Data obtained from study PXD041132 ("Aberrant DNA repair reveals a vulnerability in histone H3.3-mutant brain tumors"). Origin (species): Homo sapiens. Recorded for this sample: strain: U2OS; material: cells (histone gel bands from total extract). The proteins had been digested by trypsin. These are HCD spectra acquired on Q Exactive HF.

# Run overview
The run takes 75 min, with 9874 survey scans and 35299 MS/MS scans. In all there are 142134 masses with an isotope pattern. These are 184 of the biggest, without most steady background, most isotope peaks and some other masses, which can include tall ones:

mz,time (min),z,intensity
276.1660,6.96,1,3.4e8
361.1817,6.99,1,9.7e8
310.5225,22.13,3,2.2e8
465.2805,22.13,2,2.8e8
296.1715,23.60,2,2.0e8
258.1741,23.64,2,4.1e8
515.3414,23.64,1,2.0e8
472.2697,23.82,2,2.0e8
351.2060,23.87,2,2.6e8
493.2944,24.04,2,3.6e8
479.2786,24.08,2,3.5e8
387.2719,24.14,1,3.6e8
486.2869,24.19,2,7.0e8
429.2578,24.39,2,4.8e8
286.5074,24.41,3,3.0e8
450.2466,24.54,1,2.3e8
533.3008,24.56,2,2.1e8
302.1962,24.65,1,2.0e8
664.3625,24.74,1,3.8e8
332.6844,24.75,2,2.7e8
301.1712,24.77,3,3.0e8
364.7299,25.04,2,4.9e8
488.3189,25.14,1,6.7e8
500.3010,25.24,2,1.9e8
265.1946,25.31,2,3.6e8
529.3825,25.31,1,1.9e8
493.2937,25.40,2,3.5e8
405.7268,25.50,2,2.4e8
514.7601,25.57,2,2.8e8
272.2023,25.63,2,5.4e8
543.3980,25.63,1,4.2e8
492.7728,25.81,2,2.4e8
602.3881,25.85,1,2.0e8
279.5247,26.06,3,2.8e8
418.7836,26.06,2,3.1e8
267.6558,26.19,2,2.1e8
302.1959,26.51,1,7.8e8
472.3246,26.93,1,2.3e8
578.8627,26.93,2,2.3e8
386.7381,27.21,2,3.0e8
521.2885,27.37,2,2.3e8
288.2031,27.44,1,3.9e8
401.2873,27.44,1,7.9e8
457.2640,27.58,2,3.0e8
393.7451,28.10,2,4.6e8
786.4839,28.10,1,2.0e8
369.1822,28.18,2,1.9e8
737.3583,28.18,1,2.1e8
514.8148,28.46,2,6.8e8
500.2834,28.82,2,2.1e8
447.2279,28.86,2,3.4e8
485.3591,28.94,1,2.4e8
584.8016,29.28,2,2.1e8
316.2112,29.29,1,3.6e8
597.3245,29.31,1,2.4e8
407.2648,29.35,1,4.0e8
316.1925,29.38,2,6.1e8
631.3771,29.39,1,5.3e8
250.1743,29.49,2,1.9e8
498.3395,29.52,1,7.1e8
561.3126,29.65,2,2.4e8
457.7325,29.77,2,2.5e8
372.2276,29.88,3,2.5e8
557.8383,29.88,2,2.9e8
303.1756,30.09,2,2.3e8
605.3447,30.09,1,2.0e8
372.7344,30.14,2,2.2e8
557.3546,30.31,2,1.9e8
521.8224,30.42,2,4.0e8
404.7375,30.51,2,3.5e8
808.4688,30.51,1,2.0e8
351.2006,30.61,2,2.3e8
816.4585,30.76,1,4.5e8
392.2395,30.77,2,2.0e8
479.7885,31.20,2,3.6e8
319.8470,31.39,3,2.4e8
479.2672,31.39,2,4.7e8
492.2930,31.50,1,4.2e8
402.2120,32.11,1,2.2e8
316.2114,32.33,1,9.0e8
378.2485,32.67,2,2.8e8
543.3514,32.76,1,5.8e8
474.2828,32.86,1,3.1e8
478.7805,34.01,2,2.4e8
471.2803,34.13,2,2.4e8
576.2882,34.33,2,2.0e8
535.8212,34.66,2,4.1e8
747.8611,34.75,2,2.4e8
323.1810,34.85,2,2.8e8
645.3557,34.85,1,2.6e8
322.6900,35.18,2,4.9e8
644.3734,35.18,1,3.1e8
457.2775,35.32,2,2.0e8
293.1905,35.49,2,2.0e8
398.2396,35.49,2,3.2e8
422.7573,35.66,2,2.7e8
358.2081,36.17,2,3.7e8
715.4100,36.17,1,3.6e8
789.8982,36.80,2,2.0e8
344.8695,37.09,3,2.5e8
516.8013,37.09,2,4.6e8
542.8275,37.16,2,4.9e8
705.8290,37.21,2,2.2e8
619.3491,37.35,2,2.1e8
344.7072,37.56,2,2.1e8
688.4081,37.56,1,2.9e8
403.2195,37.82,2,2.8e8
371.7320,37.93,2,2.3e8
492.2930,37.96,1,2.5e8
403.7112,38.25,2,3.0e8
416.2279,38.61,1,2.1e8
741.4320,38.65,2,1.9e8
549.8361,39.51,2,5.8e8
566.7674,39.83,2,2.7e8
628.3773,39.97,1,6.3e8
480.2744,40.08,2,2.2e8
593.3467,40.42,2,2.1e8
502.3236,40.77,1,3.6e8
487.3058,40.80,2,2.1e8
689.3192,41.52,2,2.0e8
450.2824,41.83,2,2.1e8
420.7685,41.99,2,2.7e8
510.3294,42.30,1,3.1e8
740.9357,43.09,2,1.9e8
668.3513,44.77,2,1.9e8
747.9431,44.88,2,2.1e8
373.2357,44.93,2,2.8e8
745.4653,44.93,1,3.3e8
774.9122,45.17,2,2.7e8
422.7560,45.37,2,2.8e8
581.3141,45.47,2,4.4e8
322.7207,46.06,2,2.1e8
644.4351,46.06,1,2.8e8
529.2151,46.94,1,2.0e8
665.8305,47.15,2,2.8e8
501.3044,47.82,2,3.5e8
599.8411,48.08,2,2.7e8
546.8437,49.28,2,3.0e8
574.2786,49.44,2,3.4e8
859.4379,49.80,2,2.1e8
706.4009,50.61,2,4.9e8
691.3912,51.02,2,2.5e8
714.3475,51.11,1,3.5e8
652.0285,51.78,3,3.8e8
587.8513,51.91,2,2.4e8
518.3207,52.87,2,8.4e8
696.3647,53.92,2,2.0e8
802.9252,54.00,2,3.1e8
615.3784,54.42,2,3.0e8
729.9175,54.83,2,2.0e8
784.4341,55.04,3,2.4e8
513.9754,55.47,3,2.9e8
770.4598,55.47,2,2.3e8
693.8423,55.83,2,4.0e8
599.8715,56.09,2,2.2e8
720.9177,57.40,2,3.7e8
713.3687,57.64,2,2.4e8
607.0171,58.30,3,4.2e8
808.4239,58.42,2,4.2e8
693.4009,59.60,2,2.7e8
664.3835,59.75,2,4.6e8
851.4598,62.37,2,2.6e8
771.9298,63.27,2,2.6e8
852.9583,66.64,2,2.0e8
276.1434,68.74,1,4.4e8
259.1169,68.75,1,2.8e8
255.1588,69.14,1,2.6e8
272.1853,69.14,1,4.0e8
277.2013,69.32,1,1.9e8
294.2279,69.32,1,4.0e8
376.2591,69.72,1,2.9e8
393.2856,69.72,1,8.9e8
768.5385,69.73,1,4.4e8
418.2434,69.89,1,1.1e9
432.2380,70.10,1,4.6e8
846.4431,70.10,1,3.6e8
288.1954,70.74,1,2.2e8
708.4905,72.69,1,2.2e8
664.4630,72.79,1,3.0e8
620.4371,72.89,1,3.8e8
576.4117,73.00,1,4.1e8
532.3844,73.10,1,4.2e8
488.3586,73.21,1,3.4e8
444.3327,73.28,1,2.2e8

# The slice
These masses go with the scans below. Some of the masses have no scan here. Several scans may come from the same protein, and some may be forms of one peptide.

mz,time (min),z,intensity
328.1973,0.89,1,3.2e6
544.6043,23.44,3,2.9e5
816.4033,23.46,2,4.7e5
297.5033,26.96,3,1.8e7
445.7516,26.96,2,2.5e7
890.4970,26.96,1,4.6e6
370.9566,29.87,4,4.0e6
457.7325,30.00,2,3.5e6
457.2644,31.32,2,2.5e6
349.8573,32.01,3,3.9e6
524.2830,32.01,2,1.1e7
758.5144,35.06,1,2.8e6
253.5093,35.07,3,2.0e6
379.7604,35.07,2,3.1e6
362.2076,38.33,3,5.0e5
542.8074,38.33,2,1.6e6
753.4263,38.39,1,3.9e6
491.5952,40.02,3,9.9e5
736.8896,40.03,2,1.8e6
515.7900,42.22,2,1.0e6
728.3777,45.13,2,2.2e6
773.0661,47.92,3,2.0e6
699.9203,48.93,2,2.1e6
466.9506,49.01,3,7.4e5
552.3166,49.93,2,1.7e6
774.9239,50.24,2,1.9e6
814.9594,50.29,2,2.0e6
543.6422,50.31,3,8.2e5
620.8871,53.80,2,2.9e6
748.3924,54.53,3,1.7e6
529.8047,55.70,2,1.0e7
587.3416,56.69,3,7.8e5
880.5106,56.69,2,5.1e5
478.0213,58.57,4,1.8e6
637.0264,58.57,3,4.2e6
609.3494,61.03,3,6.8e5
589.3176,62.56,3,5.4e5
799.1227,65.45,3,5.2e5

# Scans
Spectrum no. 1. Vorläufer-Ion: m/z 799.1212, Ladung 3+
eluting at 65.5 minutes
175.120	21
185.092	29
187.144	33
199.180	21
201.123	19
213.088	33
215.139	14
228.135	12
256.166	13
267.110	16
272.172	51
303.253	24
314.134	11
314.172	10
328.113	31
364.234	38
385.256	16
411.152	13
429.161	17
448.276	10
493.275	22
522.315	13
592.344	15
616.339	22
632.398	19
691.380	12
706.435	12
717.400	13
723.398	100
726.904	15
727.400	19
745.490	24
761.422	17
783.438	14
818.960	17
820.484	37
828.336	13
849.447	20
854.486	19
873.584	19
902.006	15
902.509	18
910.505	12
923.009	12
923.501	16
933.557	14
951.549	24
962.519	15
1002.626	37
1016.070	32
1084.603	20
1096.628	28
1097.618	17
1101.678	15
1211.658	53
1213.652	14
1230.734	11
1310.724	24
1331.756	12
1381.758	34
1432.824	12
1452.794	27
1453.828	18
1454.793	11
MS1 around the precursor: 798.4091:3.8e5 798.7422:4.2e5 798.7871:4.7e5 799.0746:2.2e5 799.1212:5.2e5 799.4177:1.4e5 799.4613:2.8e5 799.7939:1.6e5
Match: LLHEVQELTTEVEKIK[Propionyl]TTVK via the M+1 peak
Estimated confidence: more likely than not
Source protein: Dynactin subunit 2 (DCTN2, Q13561), if the peptide is right
Explained peaks: 723.398 y18^3+ | 364.234 b3 | 1002.626 y8 | 1016.070 y17^2+ | 745.490 y6 | 951.549 y16^2+ | 493.275 b4 | 199.180 a2 | 1084.603 y18^2+ | 849.447 b7 | 873.584 y7 | 632.398 y5 | 902.509 y15^2+ 13C | 1101.678 y9 | 592.344 b5 | 962.519 b8 | 902.006 y15^2+ | 1432.824 y12 | 1331.756 y11 | 1230.734 y10 | 448.276 y4

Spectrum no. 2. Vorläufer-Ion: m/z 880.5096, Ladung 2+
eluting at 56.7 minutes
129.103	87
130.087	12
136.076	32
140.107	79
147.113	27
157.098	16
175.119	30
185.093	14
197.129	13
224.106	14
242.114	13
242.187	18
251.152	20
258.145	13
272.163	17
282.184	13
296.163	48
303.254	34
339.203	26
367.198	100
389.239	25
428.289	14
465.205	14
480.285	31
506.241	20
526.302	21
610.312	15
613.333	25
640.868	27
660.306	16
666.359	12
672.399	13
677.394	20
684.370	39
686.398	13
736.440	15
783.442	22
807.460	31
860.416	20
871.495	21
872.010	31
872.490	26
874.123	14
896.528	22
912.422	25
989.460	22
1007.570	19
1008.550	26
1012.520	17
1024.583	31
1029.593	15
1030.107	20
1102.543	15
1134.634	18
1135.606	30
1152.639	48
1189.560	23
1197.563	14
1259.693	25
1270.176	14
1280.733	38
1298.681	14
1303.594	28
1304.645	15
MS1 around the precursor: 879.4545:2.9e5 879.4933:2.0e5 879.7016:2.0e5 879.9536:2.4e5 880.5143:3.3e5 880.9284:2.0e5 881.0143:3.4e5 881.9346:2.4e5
Match: [Gln->pyro-Glu]-QLAALKQQLVASHLEK
Estimated confidence: almost certain
Source protein: Dynactin subunit 2 (DCTN2, Q13561)
Explained peaks: 367.198 b4 | 129.103 y1-H2O | 1152.639 y10 | 296.163 b3 | 684.370 y6 | 1280.733 y11 | 872.010 prec-NH3^2+ | 807.460 b15^2+ | 1024.583 y9 | 480.285 b5 | 1135.606 y10-NH3 | 640.868 y11^2+ | 147.113 y1 | 339.203 a4 | 613.333 y5 | 389.239 y3 | 783.442 y7 | 896.528 y8 | 526.302 y4 | 871.495 prec-H2O^2+ | 251.152 int(HL) | 677.394 b13-H2O^2+ | 1007.570 y9-NH3 | 1134.634 y10-H2O | 242.187 int(LK) | 736.440 b7 | 197.129 a2 | 258.145 y2-H2O | 686.398 b13^2+ | 130.087 y1-NH3 | 666.359 y6-H2O

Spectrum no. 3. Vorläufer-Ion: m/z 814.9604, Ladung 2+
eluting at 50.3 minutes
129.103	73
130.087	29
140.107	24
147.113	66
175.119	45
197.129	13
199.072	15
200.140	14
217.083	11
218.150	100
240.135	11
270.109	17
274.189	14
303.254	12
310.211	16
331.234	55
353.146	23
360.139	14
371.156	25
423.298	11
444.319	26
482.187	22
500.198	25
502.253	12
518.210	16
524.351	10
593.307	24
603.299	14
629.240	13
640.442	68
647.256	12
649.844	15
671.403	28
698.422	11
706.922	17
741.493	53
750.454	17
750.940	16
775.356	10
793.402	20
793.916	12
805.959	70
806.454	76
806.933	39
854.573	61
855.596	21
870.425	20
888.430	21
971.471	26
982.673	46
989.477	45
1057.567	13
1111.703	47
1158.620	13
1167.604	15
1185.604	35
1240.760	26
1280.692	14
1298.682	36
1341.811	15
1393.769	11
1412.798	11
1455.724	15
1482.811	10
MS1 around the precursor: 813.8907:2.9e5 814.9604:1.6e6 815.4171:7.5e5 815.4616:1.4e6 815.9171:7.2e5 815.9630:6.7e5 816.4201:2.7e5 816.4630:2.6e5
Match: ESATEEKLTPVLLAK
Estimated confidence: almost certain
Source protein: Dynactin subunit 2 (DCTN2, Q13561)
Explained peaks: 218.150 y2 | 806.454 prec-NH3^2+ | 129.103 y1-H2O | 805.959 prec-H2O^2+ | 640.442 y6 | 147.113 y1 | 854.573 y8 | 331.234 y3 | 741.493 y7 | 1111.703 y10 | 982.673 y9 | 989.477 b9 | 1298.682 b12 | 1185.604 b11 | 130.087 y1-NH3 | 671.403 y12^2+ | 1240.760 y11 | 971.471 b9-H2O | 444.319 y4 | 371.156 b4-H2O | 500.198 b5-H2O | 593.307 b11^2+ | 888.430 b8 | 870.425 b8-H2O | 706.922 y13^2+ | 270.109 b3-H2O | 518.210 b5 | 310.211 int(PVL) | 1341.811 y12 | 1167.604 b11-H2O | 649.844 b12^2+ | 199.072 b2-H2O | 360.139 int(TEE) | 1280.692 b12-H2O | 200.140 y2-H2O | 629.240 b6-H2O | 197.129 int(PV) | 647.256 b6 | 698.422 y13-NH3^2+ | 423.298 int(PVLL) | 217.083 b2 | 1393.769 b13-H2O | 775.356 b7 | 1482.811 b14

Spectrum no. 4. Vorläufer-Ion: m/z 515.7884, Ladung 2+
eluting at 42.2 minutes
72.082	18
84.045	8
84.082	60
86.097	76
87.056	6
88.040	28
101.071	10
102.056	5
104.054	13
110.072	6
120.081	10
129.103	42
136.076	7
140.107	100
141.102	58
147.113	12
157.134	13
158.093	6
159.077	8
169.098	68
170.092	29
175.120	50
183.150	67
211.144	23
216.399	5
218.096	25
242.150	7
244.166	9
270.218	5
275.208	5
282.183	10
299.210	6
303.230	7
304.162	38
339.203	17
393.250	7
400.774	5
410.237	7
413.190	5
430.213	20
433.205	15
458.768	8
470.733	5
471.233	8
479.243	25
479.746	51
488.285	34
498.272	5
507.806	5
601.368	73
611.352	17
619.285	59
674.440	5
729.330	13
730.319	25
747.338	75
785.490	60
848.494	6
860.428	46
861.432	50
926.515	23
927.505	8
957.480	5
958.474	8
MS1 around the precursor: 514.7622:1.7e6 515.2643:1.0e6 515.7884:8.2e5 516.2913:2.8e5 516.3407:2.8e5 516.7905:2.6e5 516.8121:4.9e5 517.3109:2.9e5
Match: NMK[Propionyl]LK[Propionyl]ER
Estimated confidence: highly likely
Source protein: KH domain-containing, RNA-binding, signal transduction-associated protein 1 (KHDRBS1, Q07666)
Explained peaks: 86.097 immonium L/I | 601.368 y4 | 785.490 y5 | 175.120 y1 | 304.162 y2 | 488.285 y3 | 218.096 a2 | 430.213 b3 | 104.054 immonium M | 458.768 y6^2+ | 84.045 immonium E-H2O | 393.250 y5^2+ | 87.056 a1 | 158.093 y1-NH3 | 102.056 immonium E | 413.190 b3-NH3

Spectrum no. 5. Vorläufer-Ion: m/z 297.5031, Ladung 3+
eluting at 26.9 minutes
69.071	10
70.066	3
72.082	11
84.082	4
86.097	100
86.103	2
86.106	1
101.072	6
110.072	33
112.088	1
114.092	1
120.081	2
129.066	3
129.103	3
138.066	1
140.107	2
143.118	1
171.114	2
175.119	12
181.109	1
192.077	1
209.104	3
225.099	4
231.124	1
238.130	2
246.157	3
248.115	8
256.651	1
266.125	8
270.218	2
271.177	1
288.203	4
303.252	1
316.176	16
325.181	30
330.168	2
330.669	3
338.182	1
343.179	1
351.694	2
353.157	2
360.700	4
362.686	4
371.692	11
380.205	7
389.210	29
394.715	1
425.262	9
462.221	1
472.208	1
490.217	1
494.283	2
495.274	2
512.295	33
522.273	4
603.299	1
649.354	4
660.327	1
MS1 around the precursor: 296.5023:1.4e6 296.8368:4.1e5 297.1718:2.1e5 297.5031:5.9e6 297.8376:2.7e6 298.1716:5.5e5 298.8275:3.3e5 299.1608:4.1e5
Match: IGAHSHIR
Estimated confidence: almost certain
Source protein: RuvB-like 2 (RUVBL2, Q9Y230)
Explained peaks: 86.097 immonium L/I | 110.072 immonium H | 512.295 y4 | 325.181 y5^2+ | 389.210 y7^2+ | 316.176 y5-H2O^2+ | 175.119 y1 | 425.262 y3 | 266.125 int(GAH) | 380.205 y7-H2O^2+ | 101.072 int(GA-CO) | 360.700 y6^2+ | 225.099 int(HS) | 649.354 y5 | 288.203 y2 | 209.104 int(AH) | 129.066 int(GA) | 353.157 int(GAHS) | 351.694 y6-H2O^2+ | 494.283 y4-H2O | 171.114 b2 | 495.274 y4-NH3 | 112.088 immonium R-NH3 | 143.118 a2 | 256.651 y4^2+ | 271.177 y2-NH3 | 603.299 b6 | 338.182 int(SHI) | 181.109 int(AH-CO)

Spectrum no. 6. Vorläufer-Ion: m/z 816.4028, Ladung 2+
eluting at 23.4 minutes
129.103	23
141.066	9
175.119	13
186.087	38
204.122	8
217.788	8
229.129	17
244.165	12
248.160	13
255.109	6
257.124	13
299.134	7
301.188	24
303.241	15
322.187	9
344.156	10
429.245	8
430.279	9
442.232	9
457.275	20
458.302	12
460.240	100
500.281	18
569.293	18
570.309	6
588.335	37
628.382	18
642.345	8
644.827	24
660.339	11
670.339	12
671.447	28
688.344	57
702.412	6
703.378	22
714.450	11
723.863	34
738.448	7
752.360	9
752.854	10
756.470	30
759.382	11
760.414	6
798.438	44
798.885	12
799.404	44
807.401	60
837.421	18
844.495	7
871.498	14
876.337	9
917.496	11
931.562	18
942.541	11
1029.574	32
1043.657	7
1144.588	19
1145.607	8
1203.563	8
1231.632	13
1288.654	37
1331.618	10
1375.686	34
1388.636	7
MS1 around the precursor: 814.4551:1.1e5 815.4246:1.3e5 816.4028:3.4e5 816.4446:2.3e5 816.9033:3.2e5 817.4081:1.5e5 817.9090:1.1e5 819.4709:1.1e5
Match: GGAASGSDSADKKAQGPK
Estimated confidence: almost certain
Source protein: Peptidyl-prolyl cis-trans isomerase NIMA-interacting 4 (PIN4, Q9Y237)
Explained peaks: 807.401 prec-H2O^2+ | 688.344 y14^2+ | 186.087 b3 | 1288.654 y13 | 723.863 y15^2+ | 1375.686 y14 | 1029.574 y10 | 756.470 y7 | 301.188 y3 | 644.827 y13^2+ | 129.103 y1-H2O | 1144.588 y11 | 628.382 y6 | 500.281 y5 | 229.129 a4 | 871.498 y8 | 257.124 b4 | 1231.632 y12 | 244.165 y2 | 942.541 y9 | 759.382 y16^2+ | 1331.618 b15 | 344.156 b5 | 876.337 b11 | 429.245 y4 | 1203.563 b14 | 1388.636 b16

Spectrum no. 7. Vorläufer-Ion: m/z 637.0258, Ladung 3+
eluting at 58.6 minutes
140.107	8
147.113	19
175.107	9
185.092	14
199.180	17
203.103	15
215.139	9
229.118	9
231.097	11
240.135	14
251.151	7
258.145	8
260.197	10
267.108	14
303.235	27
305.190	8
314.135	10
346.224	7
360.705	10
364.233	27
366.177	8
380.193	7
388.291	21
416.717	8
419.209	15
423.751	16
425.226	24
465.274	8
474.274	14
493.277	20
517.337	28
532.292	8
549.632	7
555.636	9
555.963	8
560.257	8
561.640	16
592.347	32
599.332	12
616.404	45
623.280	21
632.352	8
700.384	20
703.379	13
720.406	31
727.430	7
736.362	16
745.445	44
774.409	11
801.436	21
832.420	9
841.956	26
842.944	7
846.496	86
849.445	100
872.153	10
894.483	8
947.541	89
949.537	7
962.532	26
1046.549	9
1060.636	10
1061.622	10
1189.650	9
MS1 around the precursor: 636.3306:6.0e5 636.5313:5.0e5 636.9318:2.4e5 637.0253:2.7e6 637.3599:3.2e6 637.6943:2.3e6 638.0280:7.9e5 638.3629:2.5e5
Match: LLHEVQELTTEVEKIK
Estimated confidence: almost certain
Source protein: Dynactin subunit 2 (DCTN2, Q13561)
Explained peaks: 849.445 b7 | 947.541 y8 | 846.496 y7 | 616.404 y5 | 745.445 y6 | 592.347 b5 | 720.406 b6 | 517.337 y4 | 364.233 b3 | 962.532 b8 | 841.956 y14^2+ | 425.226 b7^2+ | 388.291 y3 | 493.277 b4 | 700.384 y12-NH3^2+ | 147.113 y1 | 199.180 a2 | 423.751 y7^2+ | 561.640 y14^3+ | 203.103 int(TT) | 240.135 int(EK-H2O) | 267.108 int(HE) | 474.274 y8^2+ | 185.092 int(TT-H2O) | 703.379 b6-NH3 | 599.332 y15^3+ | 231.097 int(TE) | 260.197 y2 | 360.705 b6^2+ | 1060.636 y9 | 1046.549 b9-NH3 | 229.118 int(EV) | 215.139 int(LT) | 175.107 int(TT-CO) | 832.420 b7-NH3 | 532.292 b9^2+ | 258.145 int(EK) | 366.177 int(HEV) | 416.717 b7-NH3^2+ | 465.274 y8-H2O^2+ | 727.430 y6-H2O | 251.151 int(LH) | 380.193 int(LHE) | 346.224 b3-H2O

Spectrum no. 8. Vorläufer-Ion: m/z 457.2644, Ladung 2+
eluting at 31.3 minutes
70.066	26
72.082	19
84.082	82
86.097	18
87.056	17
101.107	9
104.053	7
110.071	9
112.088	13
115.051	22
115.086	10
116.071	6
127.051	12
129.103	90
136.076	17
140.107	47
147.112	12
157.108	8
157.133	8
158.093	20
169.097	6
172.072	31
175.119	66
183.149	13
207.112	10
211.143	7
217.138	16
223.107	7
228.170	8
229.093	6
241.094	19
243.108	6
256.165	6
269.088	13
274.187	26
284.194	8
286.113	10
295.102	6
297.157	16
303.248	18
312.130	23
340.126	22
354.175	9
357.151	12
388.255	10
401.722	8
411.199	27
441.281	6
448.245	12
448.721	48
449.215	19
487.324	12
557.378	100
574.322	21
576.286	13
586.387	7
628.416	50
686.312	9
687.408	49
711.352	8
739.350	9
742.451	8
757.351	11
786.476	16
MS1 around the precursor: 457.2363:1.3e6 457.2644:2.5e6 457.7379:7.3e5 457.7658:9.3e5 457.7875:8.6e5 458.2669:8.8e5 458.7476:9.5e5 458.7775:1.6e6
Match: GGGNAVK[Propionyl]VR
Estimated confidence: highly likely
Source protein: Peptidyl-prolyl cis-trans isomerase NIMA-interacting 4 (PIN4, Q9Y237)
Explained peaks: 557.378 y4 | 175.119 y1 | 628.416 y5 | 172.072 b3 | 274.187 y2 | 115.051 b2 | 340.126 b5-NH3 | 158.093 y1-NH3 | 72.082 immonium V | 87.056 a2 | 269.088 b4-NH3 | 112.088 immonium R-NH3 | 357.151 b5 | 286.113 b4 | 157.108 y1-H2O | 742.451 y6 | 441.281 y3-NH3 | 229.093 int(GGN) | 243.108 int(GNA)

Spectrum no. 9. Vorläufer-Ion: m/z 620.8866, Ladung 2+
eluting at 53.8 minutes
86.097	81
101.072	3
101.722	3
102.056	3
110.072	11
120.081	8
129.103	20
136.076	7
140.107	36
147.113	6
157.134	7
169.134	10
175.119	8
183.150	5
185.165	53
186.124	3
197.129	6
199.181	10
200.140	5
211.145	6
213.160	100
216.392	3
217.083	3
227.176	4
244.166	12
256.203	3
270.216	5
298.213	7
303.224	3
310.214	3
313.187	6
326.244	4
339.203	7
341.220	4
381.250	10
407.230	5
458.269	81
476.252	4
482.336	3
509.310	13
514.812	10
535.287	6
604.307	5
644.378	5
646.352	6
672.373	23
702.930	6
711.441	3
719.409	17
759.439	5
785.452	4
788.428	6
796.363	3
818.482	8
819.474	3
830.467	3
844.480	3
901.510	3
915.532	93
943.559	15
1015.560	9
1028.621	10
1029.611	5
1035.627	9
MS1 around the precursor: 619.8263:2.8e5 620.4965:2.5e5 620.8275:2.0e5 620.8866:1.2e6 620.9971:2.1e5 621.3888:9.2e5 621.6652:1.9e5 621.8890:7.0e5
Match: VLIPVK[Propionyl]QYPK
Estimated confidence: highly likely
Source protein: KH domain-containing, RNA-binding, signal transduction-associated protein 1 (KHDRBS1, Q07666) (or a close relative)
Explained peaks: 213.160 b2 | 915.532 y7 | 86.097 immonium L/I | 458.269 y7^2+ | 185.165 a2 | 672.373 int(PVK[Propionyl]QY) | 129.103 y1-H2O | 719.409 y5 | 509.310 int(PVK[Propionyl]Q) | 244.166 y2 | 1028.621 y8 | 169.134 int(PV-CO) | 381.250 int(PVK[Propionyl]) | 514.812 y8^2+ | 199.181 int(LI-CO) | 818.482 y6 | 136.076 immonium Y | 147.113 y1 | 535.287 y4 | 211.145 int(IP) | 313.187 int(K[Propionyl]Q) | 197.129 int(PV) | 183.150 int(IP-CO) | 407.230 y3 | 227.176 int(LI) | 476.252 int(K[Propionyl]QY) | 326.244 b3 | 101.072 immonium Q | 310.214 int(IPV)

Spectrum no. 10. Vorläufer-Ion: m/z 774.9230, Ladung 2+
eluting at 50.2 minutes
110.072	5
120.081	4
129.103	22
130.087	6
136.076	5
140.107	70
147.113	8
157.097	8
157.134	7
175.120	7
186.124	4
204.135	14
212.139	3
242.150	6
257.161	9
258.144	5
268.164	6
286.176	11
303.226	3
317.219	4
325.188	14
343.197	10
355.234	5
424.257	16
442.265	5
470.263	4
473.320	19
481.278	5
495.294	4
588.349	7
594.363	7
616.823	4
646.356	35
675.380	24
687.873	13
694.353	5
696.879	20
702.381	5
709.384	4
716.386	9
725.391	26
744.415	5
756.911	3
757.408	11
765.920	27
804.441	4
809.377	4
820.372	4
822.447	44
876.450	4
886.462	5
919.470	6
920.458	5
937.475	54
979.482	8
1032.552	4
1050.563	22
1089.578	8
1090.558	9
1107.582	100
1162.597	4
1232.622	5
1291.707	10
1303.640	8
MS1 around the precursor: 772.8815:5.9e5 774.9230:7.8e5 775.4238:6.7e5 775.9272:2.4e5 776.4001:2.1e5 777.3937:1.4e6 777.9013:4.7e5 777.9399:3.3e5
Match: VGTK[Propionyl]GLDFSDRIGK
Estimated confidence: highly likely
Source protein: Dynactin subunit 2 (DCTN2, Q13561)
Explained peaks: 1107.582 y10 | 937.475 y8 | 822.447 y7 | 646.356 y11^2+ | 765.920 prec-H2O^2+ | 725.391 y13^2+ | 675.380 y6 | 129.103 a2 | 1050.563 y9 | 696.879 y12^2+ | 473.320 y4 | 424.257 b4-H2O | 325.188 int(GTK[Propionyl]-H2O) | 204.135 y2 | 687.873 y12-H2O^2+ | 286.176 int(TK[Propionyl]) | 1291.707 y11 | 343.197 int(GTK[Propionyl]) | 716.386 y13-H2O^2+ | 1090.558 y10-NH3 | 1089.578 y10-H2O | 157.097 b2 | 147.113 y1 | 594.363 b6-H2O | 588.349 y5 | 268.164 int(TK[Propionyl]-H2O) | 919.470 y8-H2O | 130.087 y1-NH3 | 242.150 int(K[Propionyl]G) | 442.265 b4 | 920.458 y8-NH3 | 1232.622 b11 | 481.278 b5-H2O | 355.234 int(K[Propionyl]GL) | 258.144 b3 | 120.081 immonium F | 186.124 y2-H2O | 317.219 y3 | 470.263 int(K[Propionyl]GLD) | 616.823 b11^2+ | 709.384 b7-H2O | 804.441 y7-H2O | 1032.552 y9-H2O

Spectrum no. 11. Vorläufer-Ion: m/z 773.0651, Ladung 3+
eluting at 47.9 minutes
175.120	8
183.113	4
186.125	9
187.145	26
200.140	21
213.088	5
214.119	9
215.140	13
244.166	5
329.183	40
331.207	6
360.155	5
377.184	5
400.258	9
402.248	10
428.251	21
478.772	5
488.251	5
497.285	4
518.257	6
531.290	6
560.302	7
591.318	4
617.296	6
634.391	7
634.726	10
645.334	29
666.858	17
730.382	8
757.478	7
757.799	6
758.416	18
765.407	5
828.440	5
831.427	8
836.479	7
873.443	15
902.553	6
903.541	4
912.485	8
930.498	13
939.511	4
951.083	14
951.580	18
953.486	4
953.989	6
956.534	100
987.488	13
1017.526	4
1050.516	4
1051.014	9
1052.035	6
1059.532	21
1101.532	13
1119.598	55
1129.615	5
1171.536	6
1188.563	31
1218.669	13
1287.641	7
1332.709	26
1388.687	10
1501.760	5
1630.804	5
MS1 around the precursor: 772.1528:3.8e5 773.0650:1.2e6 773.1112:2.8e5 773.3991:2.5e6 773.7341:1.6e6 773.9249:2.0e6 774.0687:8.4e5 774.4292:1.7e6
Match: AKPDFKELTVSNNDINEAGVR
Estimated confidence: almost certain
Source protein: Ribonuclease inhibitor (RNH1, P13489)
Explained peaks: 1188.563 y11 | 645.334 y6 | 1059.532 y19^2+ | 200.140 b2 | 758.416 y7 | 873.443 y8 | 1101.532 y10 | 987.488 y9 | 1388.687 y13 | 402.248 y4 | 1051.014 y19-NH3^2+ | 730.382 int(PDFKEL) | 912.485 b8-NH3 | 175.120 y1 | 1287.641 y12 | 1171.536 y11-NH3 | 331.207 y3 | 531.290 y5 | 617.296 int(PDFKE) | 953.989 y17^2+ 13C | 360.155 int(PDF) | 488.251 int(KPDF) | 1630.804 y15 | 1501.760 y14 | 1129.615 b10 | 953.486 y17^2+ | 1050.516 y19-H2O^2+ | 183.113 b2-NH3

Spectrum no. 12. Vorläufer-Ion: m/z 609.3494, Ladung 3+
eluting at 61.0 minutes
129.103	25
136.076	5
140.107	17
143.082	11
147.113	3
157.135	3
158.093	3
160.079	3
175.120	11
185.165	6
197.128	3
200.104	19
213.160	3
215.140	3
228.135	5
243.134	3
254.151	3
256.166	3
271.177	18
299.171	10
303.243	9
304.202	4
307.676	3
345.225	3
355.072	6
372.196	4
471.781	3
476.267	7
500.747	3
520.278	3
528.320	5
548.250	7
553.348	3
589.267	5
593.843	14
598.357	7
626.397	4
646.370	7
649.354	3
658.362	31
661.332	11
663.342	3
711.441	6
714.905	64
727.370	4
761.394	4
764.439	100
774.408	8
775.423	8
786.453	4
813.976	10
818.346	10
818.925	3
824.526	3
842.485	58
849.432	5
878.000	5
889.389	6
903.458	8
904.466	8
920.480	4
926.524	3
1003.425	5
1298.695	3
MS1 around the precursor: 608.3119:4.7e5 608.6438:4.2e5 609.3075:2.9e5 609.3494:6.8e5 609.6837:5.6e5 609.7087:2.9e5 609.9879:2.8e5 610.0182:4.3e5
Match: AAGVVLEMIREGK[Propionyl]IAGR
Estimated confidence: more likely than not
Source protein: RuvB-like 2 (RUVBL2, Q9Y230), if the peptide is right
Explained peaks: 764.439 y13^2+ | 714.905 y12^2+ | 842.485 y15^2+ | 658.362 y11^2+ | 200.104 b3 | 271.177 a4 | 593.843 y10^2+ | 143.082 b2 | 175.120 y1 | 299.171 b4 | 813.976 y14^2+ | 185.165 int(VL-CO) | 528.320 y9^2+ | 228.135 int(AGV) | 878.000 y16^2+ | 786.453 y7 | 243.134 int(LE) | 256.166 int(GVV) | 471.781 y8^2+ | 1298.695 y11-NH3 | 215.140 int(LE-CO) | 649.354 y11-H2O^2+ | 213.160 int(VL) | 158.093 y1-NH3

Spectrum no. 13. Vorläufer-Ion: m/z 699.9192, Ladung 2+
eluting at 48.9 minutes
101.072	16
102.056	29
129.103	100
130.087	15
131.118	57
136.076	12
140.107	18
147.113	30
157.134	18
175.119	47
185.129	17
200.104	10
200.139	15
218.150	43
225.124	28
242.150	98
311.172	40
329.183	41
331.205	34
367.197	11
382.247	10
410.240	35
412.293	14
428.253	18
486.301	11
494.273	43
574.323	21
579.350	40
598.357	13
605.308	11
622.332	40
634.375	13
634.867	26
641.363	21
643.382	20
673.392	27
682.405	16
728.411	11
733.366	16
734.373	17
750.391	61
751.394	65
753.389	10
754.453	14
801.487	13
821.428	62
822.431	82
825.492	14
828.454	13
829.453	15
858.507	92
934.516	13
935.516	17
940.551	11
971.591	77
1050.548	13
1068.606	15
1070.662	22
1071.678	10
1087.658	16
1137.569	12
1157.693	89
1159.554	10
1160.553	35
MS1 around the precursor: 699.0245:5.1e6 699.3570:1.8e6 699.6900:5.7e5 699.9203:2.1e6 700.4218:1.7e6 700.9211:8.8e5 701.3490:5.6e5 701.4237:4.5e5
Match: LQSVLGKVNEIAK
Estimated confidence: almost certain
Source protein: Dynactin subunit 2 (DCTN2, Q13561)
Explained peaks: 129.103 y1-H2O | 242.150 b2 | 858.507 y8 | 1157.693 y11 | 971.591 y9 | 218.150 y2 | 329.183 b3 | 579.350 y11^2+ | 311.172 b3-H2O | 410.240 b4-H2O | 147.113 y1 | 102.056 immonium E | 225.124 b2-NH3 | 673.392 y6 | 634.867 y12-NH3^2+ | 1070.662 y10 | 574.323 y5 | 643.382 y12^2+ | 428.253 b4 | 101.072 immonium Q | 1068.606 b10 | 130.087 y1-NH3 | 200.139 y2-H2O | 634.375 y12-H2O^2+ | 801.487 y7 | 598.357 b6 | 486.301 y9^2+
Another precursor seems to contribute: LAKVDATEESDLAQQYGVR, charge 3, m/z 698.36; its peaks: 175.119 y1 | 185.129 b2 | 412.293 b4 | 494.273 y4 | 622.332 y5 | 750.391 y6 | 821.428 y7 | 934.516 y8 | 1159.554 b11

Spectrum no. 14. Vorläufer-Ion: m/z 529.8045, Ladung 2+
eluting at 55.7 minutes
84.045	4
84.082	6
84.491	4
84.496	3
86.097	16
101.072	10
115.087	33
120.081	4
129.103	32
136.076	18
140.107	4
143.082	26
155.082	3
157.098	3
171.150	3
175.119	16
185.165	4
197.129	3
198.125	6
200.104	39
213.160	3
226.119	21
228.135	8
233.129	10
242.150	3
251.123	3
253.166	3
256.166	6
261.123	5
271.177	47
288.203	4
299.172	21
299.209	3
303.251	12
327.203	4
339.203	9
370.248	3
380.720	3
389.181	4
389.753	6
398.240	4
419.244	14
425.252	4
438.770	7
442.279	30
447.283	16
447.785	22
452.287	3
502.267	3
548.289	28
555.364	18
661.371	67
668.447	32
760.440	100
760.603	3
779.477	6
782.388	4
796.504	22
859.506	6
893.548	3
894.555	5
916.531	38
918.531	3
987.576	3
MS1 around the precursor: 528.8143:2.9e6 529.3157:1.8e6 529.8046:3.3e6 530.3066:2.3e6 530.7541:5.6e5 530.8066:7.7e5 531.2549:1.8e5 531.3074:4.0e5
Match: AAGVVLEMIR
Estimated confidence: almost certain
Source protein: RuvB-like 2 (RUVBL2, Q9Y230)
Explained peaks: 760.440 y6 | 661.371 y5 | 271.177 y2-NH3 | 200.104 b3 | 916.531 y8 | 115.087 a2 | 129.103 int(GV-CO) | 548.289 y4 | 143.082 b2 | 299.172 b4 | 86.097 immonium L/I | 175.119 y1 | 419.244 y3 | 228.135 int(AGV) | 859.506 y7 | 256.166 int(GVV) | 185.165 int(VL-CO) | 288.203 y2 | 84.045 immonium E-H2O | 398.240 b5 | 327.203 int(AGVV) | 987.576 y9 | 370.248 a5 | 157.098 int(GV) | 213.160 int(VL) | 380.720 y6^2+

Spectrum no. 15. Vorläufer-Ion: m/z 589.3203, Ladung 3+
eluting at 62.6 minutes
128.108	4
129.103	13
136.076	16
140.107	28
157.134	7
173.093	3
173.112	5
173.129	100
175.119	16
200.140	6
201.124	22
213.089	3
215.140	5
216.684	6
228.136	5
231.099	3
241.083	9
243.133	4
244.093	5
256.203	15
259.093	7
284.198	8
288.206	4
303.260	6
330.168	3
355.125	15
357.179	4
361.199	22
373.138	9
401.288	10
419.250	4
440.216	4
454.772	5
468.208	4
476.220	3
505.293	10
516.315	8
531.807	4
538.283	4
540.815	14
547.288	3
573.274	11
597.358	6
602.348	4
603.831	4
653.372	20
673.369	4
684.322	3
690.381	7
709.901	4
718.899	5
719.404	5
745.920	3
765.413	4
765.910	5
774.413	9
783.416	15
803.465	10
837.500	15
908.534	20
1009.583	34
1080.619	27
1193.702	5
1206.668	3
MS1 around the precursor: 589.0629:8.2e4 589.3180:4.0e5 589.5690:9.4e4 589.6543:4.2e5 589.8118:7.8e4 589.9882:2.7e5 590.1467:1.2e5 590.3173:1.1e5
Match: SLEENLATAK[Propionyl]HDLLR
Estimated confidence: highly likely
Source protein: Leucine zipper transcription factor-like protein 1 (LZTFL1, Q9NQ48)
Explained peaks: 173.129 a2 | 1009.583 y8 | 1080.619 y9 | 201.124 b2 | 653.372 y5 | 908.534 y7 | 175.119 y1 | 783.416 y13^2+ | 837.500 y6 | 355.125 int(EEN-H2O) | 540.815 y9^2+ | 505.293 y8^2+ | 401.288 y3 | 774.413 y13-H2O^2+ | 373.138 int(EEN) | 241.083 int(EE-H2O) | 516.315 y4 | 259.093 int(EE) | 597.358 y10^2+ | 200.140 int(NL-CO) | 719.404 y12^2+ 13C | 454.772 y7^2+ | 718.899 y12^2+ | 1193.702 y10 | 228.136 int(NL) | 215.140 int(LE-CO) | 244.093 int(EN) | 419.250 y6^2+ | 709.901 y12-H2O^2+ | 357.179 int(ENL) | 531.807 y9-H2O^2+ | 288.206 y2 | 243.133 int(LE) | 231.099 int(EE-CO) | 330.168 b3 | 173.093 int(AT)

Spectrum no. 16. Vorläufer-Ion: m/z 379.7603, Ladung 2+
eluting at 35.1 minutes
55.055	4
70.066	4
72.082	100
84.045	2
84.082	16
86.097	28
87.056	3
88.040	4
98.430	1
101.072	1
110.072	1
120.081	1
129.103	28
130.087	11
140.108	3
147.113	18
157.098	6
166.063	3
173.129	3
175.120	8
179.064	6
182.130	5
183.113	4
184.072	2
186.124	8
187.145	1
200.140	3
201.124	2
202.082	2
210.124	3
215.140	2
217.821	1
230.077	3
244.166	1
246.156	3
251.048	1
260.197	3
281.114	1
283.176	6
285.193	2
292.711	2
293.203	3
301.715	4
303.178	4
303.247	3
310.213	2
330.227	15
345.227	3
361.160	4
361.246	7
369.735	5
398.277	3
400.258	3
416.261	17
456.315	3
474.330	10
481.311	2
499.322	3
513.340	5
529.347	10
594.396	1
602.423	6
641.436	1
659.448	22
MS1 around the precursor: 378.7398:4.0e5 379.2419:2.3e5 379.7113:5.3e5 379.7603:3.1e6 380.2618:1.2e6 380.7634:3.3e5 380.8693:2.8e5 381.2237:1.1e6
Match: VGKLTLK
Estimated confidence: almost certain
Source protein: RuvB-like 2 (RUVBL2, Q9Y230)
Explained peaks: 72.082 immonium V | 86.097 immonium L/I | 129.103 a2 | 659.448 y6 | 147.113 y1 | 84.082 immonium K-NH3 | 330.227 y6^2+ | 130.087 y1-NH3 | 474.330 y4 | 186.124 int(GK) | 361.246 y3 | 157.098 b2 | 602.423 y5 | 301.715 y5^2+ | 400.258 int(GKLT) | 260.197 y2 | 398.277 b4 | 293.203 y5-NH3^2+ | 456.315 y4-H2O | 499.322 b5 | 285.193 b3 | 292.711 y5-H2O^2+ | 215.140 int(LT) | 481.311 b5-H2O | 641.436 y6-H2O | 187.145 int(LT-CO) | 594.396 b6-H2O

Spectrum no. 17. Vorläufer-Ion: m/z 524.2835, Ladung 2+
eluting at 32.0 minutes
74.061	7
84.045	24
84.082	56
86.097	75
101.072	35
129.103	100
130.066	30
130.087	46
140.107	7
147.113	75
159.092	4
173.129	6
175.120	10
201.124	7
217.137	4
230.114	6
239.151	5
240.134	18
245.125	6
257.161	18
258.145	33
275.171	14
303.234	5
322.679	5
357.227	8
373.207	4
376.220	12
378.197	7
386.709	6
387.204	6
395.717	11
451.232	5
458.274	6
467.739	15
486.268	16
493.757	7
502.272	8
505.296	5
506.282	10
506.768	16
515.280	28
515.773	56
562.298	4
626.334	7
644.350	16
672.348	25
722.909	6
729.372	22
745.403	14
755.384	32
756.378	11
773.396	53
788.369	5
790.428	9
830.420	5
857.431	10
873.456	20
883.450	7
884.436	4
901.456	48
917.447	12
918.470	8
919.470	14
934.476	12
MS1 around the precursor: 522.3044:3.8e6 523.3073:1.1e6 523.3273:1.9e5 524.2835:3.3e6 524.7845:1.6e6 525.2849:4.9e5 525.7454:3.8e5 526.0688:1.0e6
Match: ISREWTQK
Estimated confidence: almost certain
Source protein: Ubiquitin-conjugating enzyme E2 D3 (UBE2D3, P61077)
Explained peaks: 129.103 y1-H2O | 147.113 y1 | 86.097 immonium L/I | 515.773 prec-NH3^2+ | 84.082 immonium K-NH3 | 773.396 b6 | 901.456 b7 | 130.087 y1-NH3 | 101.072 immonium Q | 258.145 y2-NH3 | 755.384 b6-H2O | 515.280 prec-H2O^2+ | 672.348 b5 | 84.045 immonium E-H2O | 873.456 a7 | 257.161 y2-H2O | 486.268 b4 | 644.350 a5 | 467.739 y7^2+ | 745.403 a6 | 275.171 y2 | 376.220 y3 | 934.476 y7 | 917.447 y7-NH3 | 357.227 b3 | 201.124 b2 | 883.450 b7-H2O | 378.197 b6-H2O^2+ | 74.061 immonium T | 230.114 int(TQ) | 173.129 a2 | 387.204 b6^2+ | 458.274 a4 | 830.420 y6-NH3 | 451.232 b7^2+ | 884.436 b7-NH3 | 562.298 y4 | 159.092 immonium W

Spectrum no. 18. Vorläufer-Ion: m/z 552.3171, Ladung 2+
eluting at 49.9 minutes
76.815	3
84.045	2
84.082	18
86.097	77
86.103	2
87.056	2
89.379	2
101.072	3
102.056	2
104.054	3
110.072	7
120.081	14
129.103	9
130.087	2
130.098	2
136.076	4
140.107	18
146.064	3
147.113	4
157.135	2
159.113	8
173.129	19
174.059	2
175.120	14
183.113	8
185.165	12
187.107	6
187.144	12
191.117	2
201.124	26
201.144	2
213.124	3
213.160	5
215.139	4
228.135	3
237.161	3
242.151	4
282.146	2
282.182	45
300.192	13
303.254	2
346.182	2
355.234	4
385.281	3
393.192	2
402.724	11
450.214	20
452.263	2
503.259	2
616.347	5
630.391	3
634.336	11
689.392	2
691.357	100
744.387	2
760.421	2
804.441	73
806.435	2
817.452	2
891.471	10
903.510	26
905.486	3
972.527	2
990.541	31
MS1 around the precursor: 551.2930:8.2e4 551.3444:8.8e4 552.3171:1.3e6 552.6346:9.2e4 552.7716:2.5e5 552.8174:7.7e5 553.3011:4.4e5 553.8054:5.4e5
Match: ISVLGK[Propionyl]GSMR
Estimated confidence: highly likely
Source protein: KH domain-containing, RNA-binding, signal transduction-associated protein 1 (KHDRBS1, Q07666)
Explained peaks: 691.357 y6 | 86.097 immonium L/I | 804.441 y7 | 282.182 b3-H2O | 990.541 y9 | 903.510 y8 | 201.124 b2 | 450.214 y4 | 173.129 a2 | 175.120 y1 | 300.192 b3 | 185.165 int(VL-CO) | 634.336 y5 | 402.724 y7^2+ | 183.113 b2-H2O | 159.113 int(SV-CO) | 187.107 int(SV) | 213.160 int(VL) | 242.151 int(GK[Propionyl]) | 355.234 int(LGK[Propionyl]) | 104.054 immonium M | 972.527 y9-H2O | 452.263 y8^2+ | 346.182 y6^2+ | 393.192 y3

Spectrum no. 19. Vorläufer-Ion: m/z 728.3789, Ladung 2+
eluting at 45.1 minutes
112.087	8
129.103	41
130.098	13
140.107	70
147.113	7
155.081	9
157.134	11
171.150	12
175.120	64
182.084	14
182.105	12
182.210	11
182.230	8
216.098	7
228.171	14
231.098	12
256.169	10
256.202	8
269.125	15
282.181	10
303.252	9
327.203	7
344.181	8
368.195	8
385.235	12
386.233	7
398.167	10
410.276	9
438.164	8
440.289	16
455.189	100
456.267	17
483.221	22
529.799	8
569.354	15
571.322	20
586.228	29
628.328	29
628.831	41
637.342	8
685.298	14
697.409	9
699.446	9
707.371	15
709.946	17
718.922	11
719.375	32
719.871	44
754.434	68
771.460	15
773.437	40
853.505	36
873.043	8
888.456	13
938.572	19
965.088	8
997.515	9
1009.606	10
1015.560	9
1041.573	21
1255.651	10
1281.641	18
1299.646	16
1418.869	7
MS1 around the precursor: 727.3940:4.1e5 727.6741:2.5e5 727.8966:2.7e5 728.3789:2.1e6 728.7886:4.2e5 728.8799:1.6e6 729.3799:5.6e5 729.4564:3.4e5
Match: [Gln->pyro-Glu]-QASQGMVGQLAARR
Estimated confidence: highly likely
Source protein: RuvB-like 2 (RUVBL2, Q9Y230)
Explained peaks: 455.189 b5 | 754.434 y7-NH3 | 175.120 y1 | 719.871 prec-NH3^2+ | 628.831 y12-NH3^2+ | 853.505 y8-NH3 | 719.375 prec-H2O^2+ | 586.228 b6 | 1041.573 y10-NH3 | 1281.641 b13 | 456.267 y4-NH3 | 569.354 y5-NH3 | 771.460 y7 | 685.298 b7 | 385.235 y3-NH3 | 398.167 b4 | 155.081 a2 | 697.409 y6-NH3 | 637.342 y12^2+ | 112.087 immonium R-NH3 | 529.799 y10^2+ | 438.164 b5-NH3 | 216.098 int(SQ) | 386.233 y7^2+

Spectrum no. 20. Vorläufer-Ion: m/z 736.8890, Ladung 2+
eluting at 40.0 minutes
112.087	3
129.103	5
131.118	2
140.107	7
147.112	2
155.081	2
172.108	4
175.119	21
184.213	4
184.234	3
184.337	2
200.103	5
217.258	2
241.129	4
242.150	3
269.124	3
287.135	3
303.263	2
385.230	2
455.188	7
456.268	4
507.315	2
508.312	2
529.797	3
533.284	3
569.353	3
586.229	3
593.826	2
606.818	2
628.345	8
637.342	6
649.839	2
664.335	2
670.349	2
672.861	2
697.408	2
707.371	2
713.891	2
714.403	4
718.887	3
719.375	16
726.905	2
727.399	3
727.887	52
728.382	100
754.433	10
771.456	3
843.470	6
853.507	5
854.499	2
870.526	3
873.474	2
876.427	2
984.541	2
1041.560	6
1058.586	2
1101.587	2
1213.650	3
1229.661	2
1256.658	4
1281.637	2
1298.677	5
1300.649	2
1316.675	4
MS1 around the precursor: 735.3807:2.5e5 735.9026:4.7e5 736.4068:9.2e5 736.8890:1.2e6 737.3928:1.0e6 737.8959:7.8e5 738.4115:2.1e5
Against scan 19, the neutral mass is about 17.02 Da heavier. Shared peaks include that scan's y1, y7, y10^2+ and y12^2+.
Match: QASQGMVGQLAARR
Estimated confidence: almost certain
Source protein: RuvB-like 2 (RUVBL2, Q9Y230)
Explained peaks: 728.382 prec-NH3^2+ | 727.887 prec-H2O^2+ | 175.119 y1 | 754.433 y7-NH3 | 455.188 b5-NH3 | 637.342 y12^2+ | 1041.560 y10-NH3 | 853.507 y8-NH3 | 200.103 b2 | 1256.658 y12-NH3 | 172.108 a2 | 456.268 y4-NH3 | 771.456 y7 | 287.135 b3 | 569.353 y5-NH3 | 586.229 b6-NH3 | 870.526 y8 | 112.087 immonium R-NH3 | 529.797 y10^2+ | 269.124 b3-H2O | 242.150 int(QL) | 672.861 y13^2+ | 1281.637 b13-NH3 | 1058.586 y10 | 984.541 y9-NH3 | 385.230 y3-NH3 | 593.826 y11^2+ | 697.408 y6-NH3 | 649.839 b13^2+

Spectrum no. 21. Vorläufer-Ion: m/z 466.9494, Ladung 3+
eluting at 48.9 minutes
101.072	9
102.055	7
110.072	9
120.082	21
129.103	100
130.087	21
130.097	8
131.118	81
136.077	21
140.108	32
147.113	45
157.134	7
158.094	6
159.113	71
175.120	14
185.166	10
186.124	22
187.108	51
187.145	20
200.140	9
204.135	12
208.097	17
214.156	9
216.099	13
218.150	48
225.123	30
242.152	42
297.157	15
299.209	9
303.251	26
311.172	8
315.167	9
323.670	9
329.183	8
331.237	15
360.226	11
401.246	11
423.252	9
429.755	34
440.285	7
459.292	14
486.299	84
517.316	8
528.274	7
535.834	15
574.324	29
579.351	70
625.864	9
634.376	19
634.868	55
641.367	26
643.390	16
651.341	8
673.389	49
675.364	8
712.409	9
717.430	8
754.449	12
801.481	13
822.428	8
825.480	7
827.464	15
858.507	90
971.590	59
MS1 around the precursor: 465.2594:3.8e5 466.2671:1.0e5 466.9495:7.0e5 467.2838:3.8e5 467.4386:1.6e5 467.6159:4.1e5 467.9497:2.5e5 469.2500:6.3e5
The same neutral mass as scan 13, at another charge and at about the same time. Recurring here: scan 13's y2, y5, y6, y7, y8, y9, y9^2+ and y11^2+.
Match: LQSVLGKVNEIAK
Estimated confidence: almost certain
Source protein: Dynactin subunit 2 (DCTN2, Q13561)
Explained peaks: 129.103 y1-H2O | 858.507 y8 | 486.299 y9^2+ | 159.113 int(SV-CO) | 579.351 y11^2+ | 971.590 y9 | 634.868 y12-NH3^2+ | 187.108 int(SV) | 673.389 y6 | 218.150 y2 | 147.113 y1 | 242.152 b2 | 429.755 y8^2+ | 225.123 b2-NH3 | 574.324 y5 | 186.124 int(GK) | 130.087 y1-NH3 | 634.376 y12-H2O^2+ | 535.834 y10^2+ | 331.237 y3 | 297.157 int(QSV-H2O) | 801.481 y7 | 216.099 int(QS) | 401.246 y7^2+ | 101.072 immonium Q | 214.156 a2 | 200.140 y2-H2O | 315.167 int(QSV) | 299.209 int(LGK) | 329.183 b3 | 311.172 b3-H2O | 102.055 immonium E

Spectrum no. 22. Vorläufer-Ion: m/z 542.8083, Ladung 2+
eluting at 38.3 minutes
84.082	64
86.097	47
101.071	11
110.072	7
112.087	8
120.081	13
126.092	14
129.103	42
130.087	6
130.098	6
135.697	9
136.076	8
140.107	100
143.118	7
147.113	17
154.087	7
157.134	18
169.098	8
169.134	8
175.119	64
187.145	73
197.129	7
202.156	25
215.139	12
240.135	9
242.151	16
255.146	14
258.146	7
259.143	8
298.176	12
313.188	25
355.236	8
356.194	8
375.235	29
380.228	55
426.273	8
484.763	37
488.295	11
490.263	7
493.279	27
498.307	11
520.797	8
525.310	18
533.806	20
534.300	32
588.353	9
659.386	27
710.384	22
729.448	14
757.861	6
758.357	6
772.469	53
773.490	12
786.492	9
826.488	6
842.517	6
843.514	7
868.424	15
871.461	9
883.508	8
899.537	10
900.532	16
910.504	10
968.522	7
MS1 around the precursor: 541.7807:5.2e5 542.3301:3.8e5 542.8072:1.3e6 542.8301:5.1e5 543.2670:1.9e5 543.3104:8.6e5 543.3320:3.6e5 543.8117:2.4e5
Match: VPEIRDVTR
Estimated confidence: almost certain
Source protein: RuvB-like 2 (RUVBL2, Q9Y230)
Explained peaks: 175.119 y1 | 380.228 y6^2+ | 86.097 immonium L/I | 484.763 y8-NH3^2+ | 534.300 prec-NH3^2+ | 375.235 y3 | 493.279 y8^2+ | 710.384 b6 | 533.806 prec-H2O^2+ | 910.504 b8 | 871.461 y7-NH3 | 259.143 y2-NH3 | 112.087 immonium R-NH3 | 169.134 a2 | 968.522 y8-NH3 | 197.129 b2 | 490.263 y4

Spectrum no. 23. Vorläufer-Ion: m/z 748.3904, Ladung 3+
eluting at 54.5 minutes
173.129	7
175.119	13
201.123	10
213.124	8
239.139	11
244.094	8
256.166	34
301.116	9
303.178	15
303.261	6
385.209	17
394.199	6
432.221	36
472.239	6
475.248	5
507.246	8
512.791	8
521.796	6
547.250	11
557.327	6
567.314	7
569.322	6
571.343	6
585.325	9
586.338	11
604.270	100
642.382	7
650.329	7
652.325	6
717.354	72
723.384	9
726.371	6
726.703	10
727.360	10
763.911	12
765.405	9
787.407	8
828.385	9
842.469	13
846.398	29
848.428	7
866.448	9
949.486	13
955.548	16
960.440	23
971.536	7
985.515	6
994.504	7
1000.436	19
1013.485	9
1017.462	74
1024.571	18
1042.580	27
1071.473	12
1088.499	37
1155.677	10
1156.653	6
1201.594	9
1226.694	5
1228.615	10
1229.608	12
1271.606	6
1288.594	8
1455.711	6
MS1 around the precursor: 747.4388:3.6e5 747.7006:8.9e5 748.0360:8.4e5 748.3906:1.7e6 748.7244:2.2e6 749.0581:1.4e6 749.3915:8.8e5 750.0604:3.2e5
Match: AK[Propionyl]ESLKELSLAGNELGDEGAR
Estimated confidence: highly likely
Source protein: Ribonuclease inhibitor (RNH1, P13489)
Explained peaks: 604.270 y6 | 1017.462 y10 | 717.354 y7 | 1088.499 y11 | 432.221 y4 | 256.166 b2 | 846.398 y8 | 1042.580 b9 | 960.440 y9 | 1000.436 y10-NH3 | 1024.571 b9-H2O | 385.209 b3 | 955.548 b8 | 303.178 y3 | 175.119 y1 | 842.469 b7 | 763.911 b14^2+ | 1071.473 y11-NH3 | 547.250 y5 | 239.139 b2-NH3 | 201.123 int(SL) | 301.116 int(GNE) | 585.325 b5 | 828.385 y8-H2O | 1201.594 y12 | 244.094 int(NE) | 512.791 b9-H2O^2+ | 567.314 b5-H2O | 173.129 int(SL-CO) | 994.504 y19^2+ | 521.796 b9^2+ | 557.327 a5 | 472.239 b4 | 1226.694 b11

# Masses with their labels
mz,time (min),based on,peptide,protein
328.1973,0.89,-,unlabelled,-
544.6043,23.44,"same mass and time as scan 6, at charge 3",GGAASGSDSADKKAQGPK,PIN4
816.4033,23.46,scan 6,GGAASGSDSADKKAQGPK,PIN4
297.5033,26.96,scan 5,IGAHSHIR,RUVBL2
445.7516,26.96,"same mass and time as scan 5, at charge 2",IGAHSHIR,RUVBL2
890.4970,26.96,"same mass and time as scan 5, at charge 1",IGAHSHIR,RUVBL2
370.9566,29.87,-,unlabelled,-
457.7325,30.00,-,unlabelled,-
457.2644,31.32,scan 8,GGGNAVK[Propionyl]VR,PIN4
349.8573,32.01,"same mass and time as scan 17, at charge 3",ISREWTQK,UBE2D3
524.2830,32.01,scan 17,ISREWTQK,UBE2D3
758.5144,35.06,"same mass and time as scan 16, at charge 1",VGKLTLK,RUVBL2
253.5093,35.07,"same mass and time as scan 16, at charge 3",VGKLTLK,RUVBL2
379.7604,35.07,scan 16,VGKLTLK,RUVBL2
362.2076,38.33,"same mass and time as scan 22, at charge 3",VPEIRDVTR,RUVBL2
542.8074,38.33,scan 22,VPEIRDVTR,RUVBL2
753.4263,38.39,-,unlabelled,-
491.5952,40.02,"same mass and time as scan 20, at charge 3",QASQGMVGQLAARR,RUVBL2
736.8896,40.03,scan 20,QASQGMVGQLAARR,RUVBL2
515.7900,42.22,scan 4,NMK[Propionyl]LK[Propionyl]ER,KHDRBS1
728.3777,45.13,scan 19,[Gln->pyro-Glu]-QASQGMVGQLAARR,RUVBL2
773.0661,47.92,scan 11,AKPDFKELTVSNNDINEAGVR,RNH1
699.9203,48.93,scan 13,LQSVLGKVNEIAK,DCTN2
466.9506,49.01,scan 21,LQSVLGKVNEIAK,DCTN2
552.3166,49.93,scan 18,ISVLGK[Propionyl]GSMR,KHDRBS1
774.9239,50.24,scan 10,VGTK[Propionyl]GLDFSDRIGK,DCTN2
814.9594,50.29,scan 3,ESATEEKLTPVLLAK,DCTN2
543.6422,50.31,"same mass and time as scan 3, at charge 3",ESATEEKLTPVLLAK,DCTN2
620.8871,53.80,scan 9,VLIPVK[Propionyl]QYPK,KHDRBS1 (or a close relative)
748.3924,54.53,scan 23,AK[Propionyl]ESLKELSLAGNELGDEGAR,RNH1
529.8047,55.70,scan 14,AAGVVLEMIR,RUVBL2
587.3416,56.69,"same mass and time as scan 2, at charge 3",[Gln->pyro-Glu]-QLAALKQQLVASHLEK,DCTN2
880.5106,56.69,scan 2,[Gln->pyro-Glu]-QLAALKQQLVASHLEK,DCTN2
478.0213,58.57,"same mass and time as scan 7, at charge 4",LLHEVQELTTEVEKIK,DCTN2
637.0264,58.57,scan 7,LLHEVQELTTEVEKIK,DCTN2
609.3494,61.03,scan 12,AAGVVLEMIREGK[Propionyl]IAGR (uncertain),"RUVBL2, if the peptide is right"
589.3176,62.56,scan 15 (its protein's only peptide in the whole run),SLEENLATAK[Propionyl]HDLLR,LZTFL1 (rests on one peptide)
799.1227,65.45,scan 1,LLHEVQELTTEVEKIK[Propionyl]TTVK via the M+1 peak (uncertain),"DCTN2, if the peptide is right"

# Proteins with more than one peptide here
- Scans 2, 3, 7, 10, 13 and 21: 5 peptides of Dynactin subunit 2 (DCTN2, Q13561). These scans cover residues 62-75, 106-121, 126-156 and 283-295 of its 401 residues. Scan 1 may belong here too.
- Scans 4, 9 and 18: 3 peptides of KH domain-containing, RNA-binding, signal transduction-associated protein 1 (KHDRBS1, Q07666). These scans cover residues 153-169 and 195-204 of its 443 residues. 1 of the peptides could also come from a close relative.
- Scans 5, 14, 16, 19, 20 and 22: 5 peptides of RuvB-like 2 (RUVBL2, Q9Y230). These scans cover residues 10-18, 22-29, 41-64 and 158-164 of its 463 residues. Scan 12 may belong here too.
- Scans 6 and 8: 2 peptides of Peptidyl-prolyl cis-trans isomerase NIMA-interacting 4 (PIN4, Q9Y237). These scans cover residues 15-41 of its 131 residues.
- Scans 11 and 23: 2 peptides of Ribonuclease inhibitor (RNH1, P13489). These scans cover residues 168-188 and 282-302 of its 461 residues.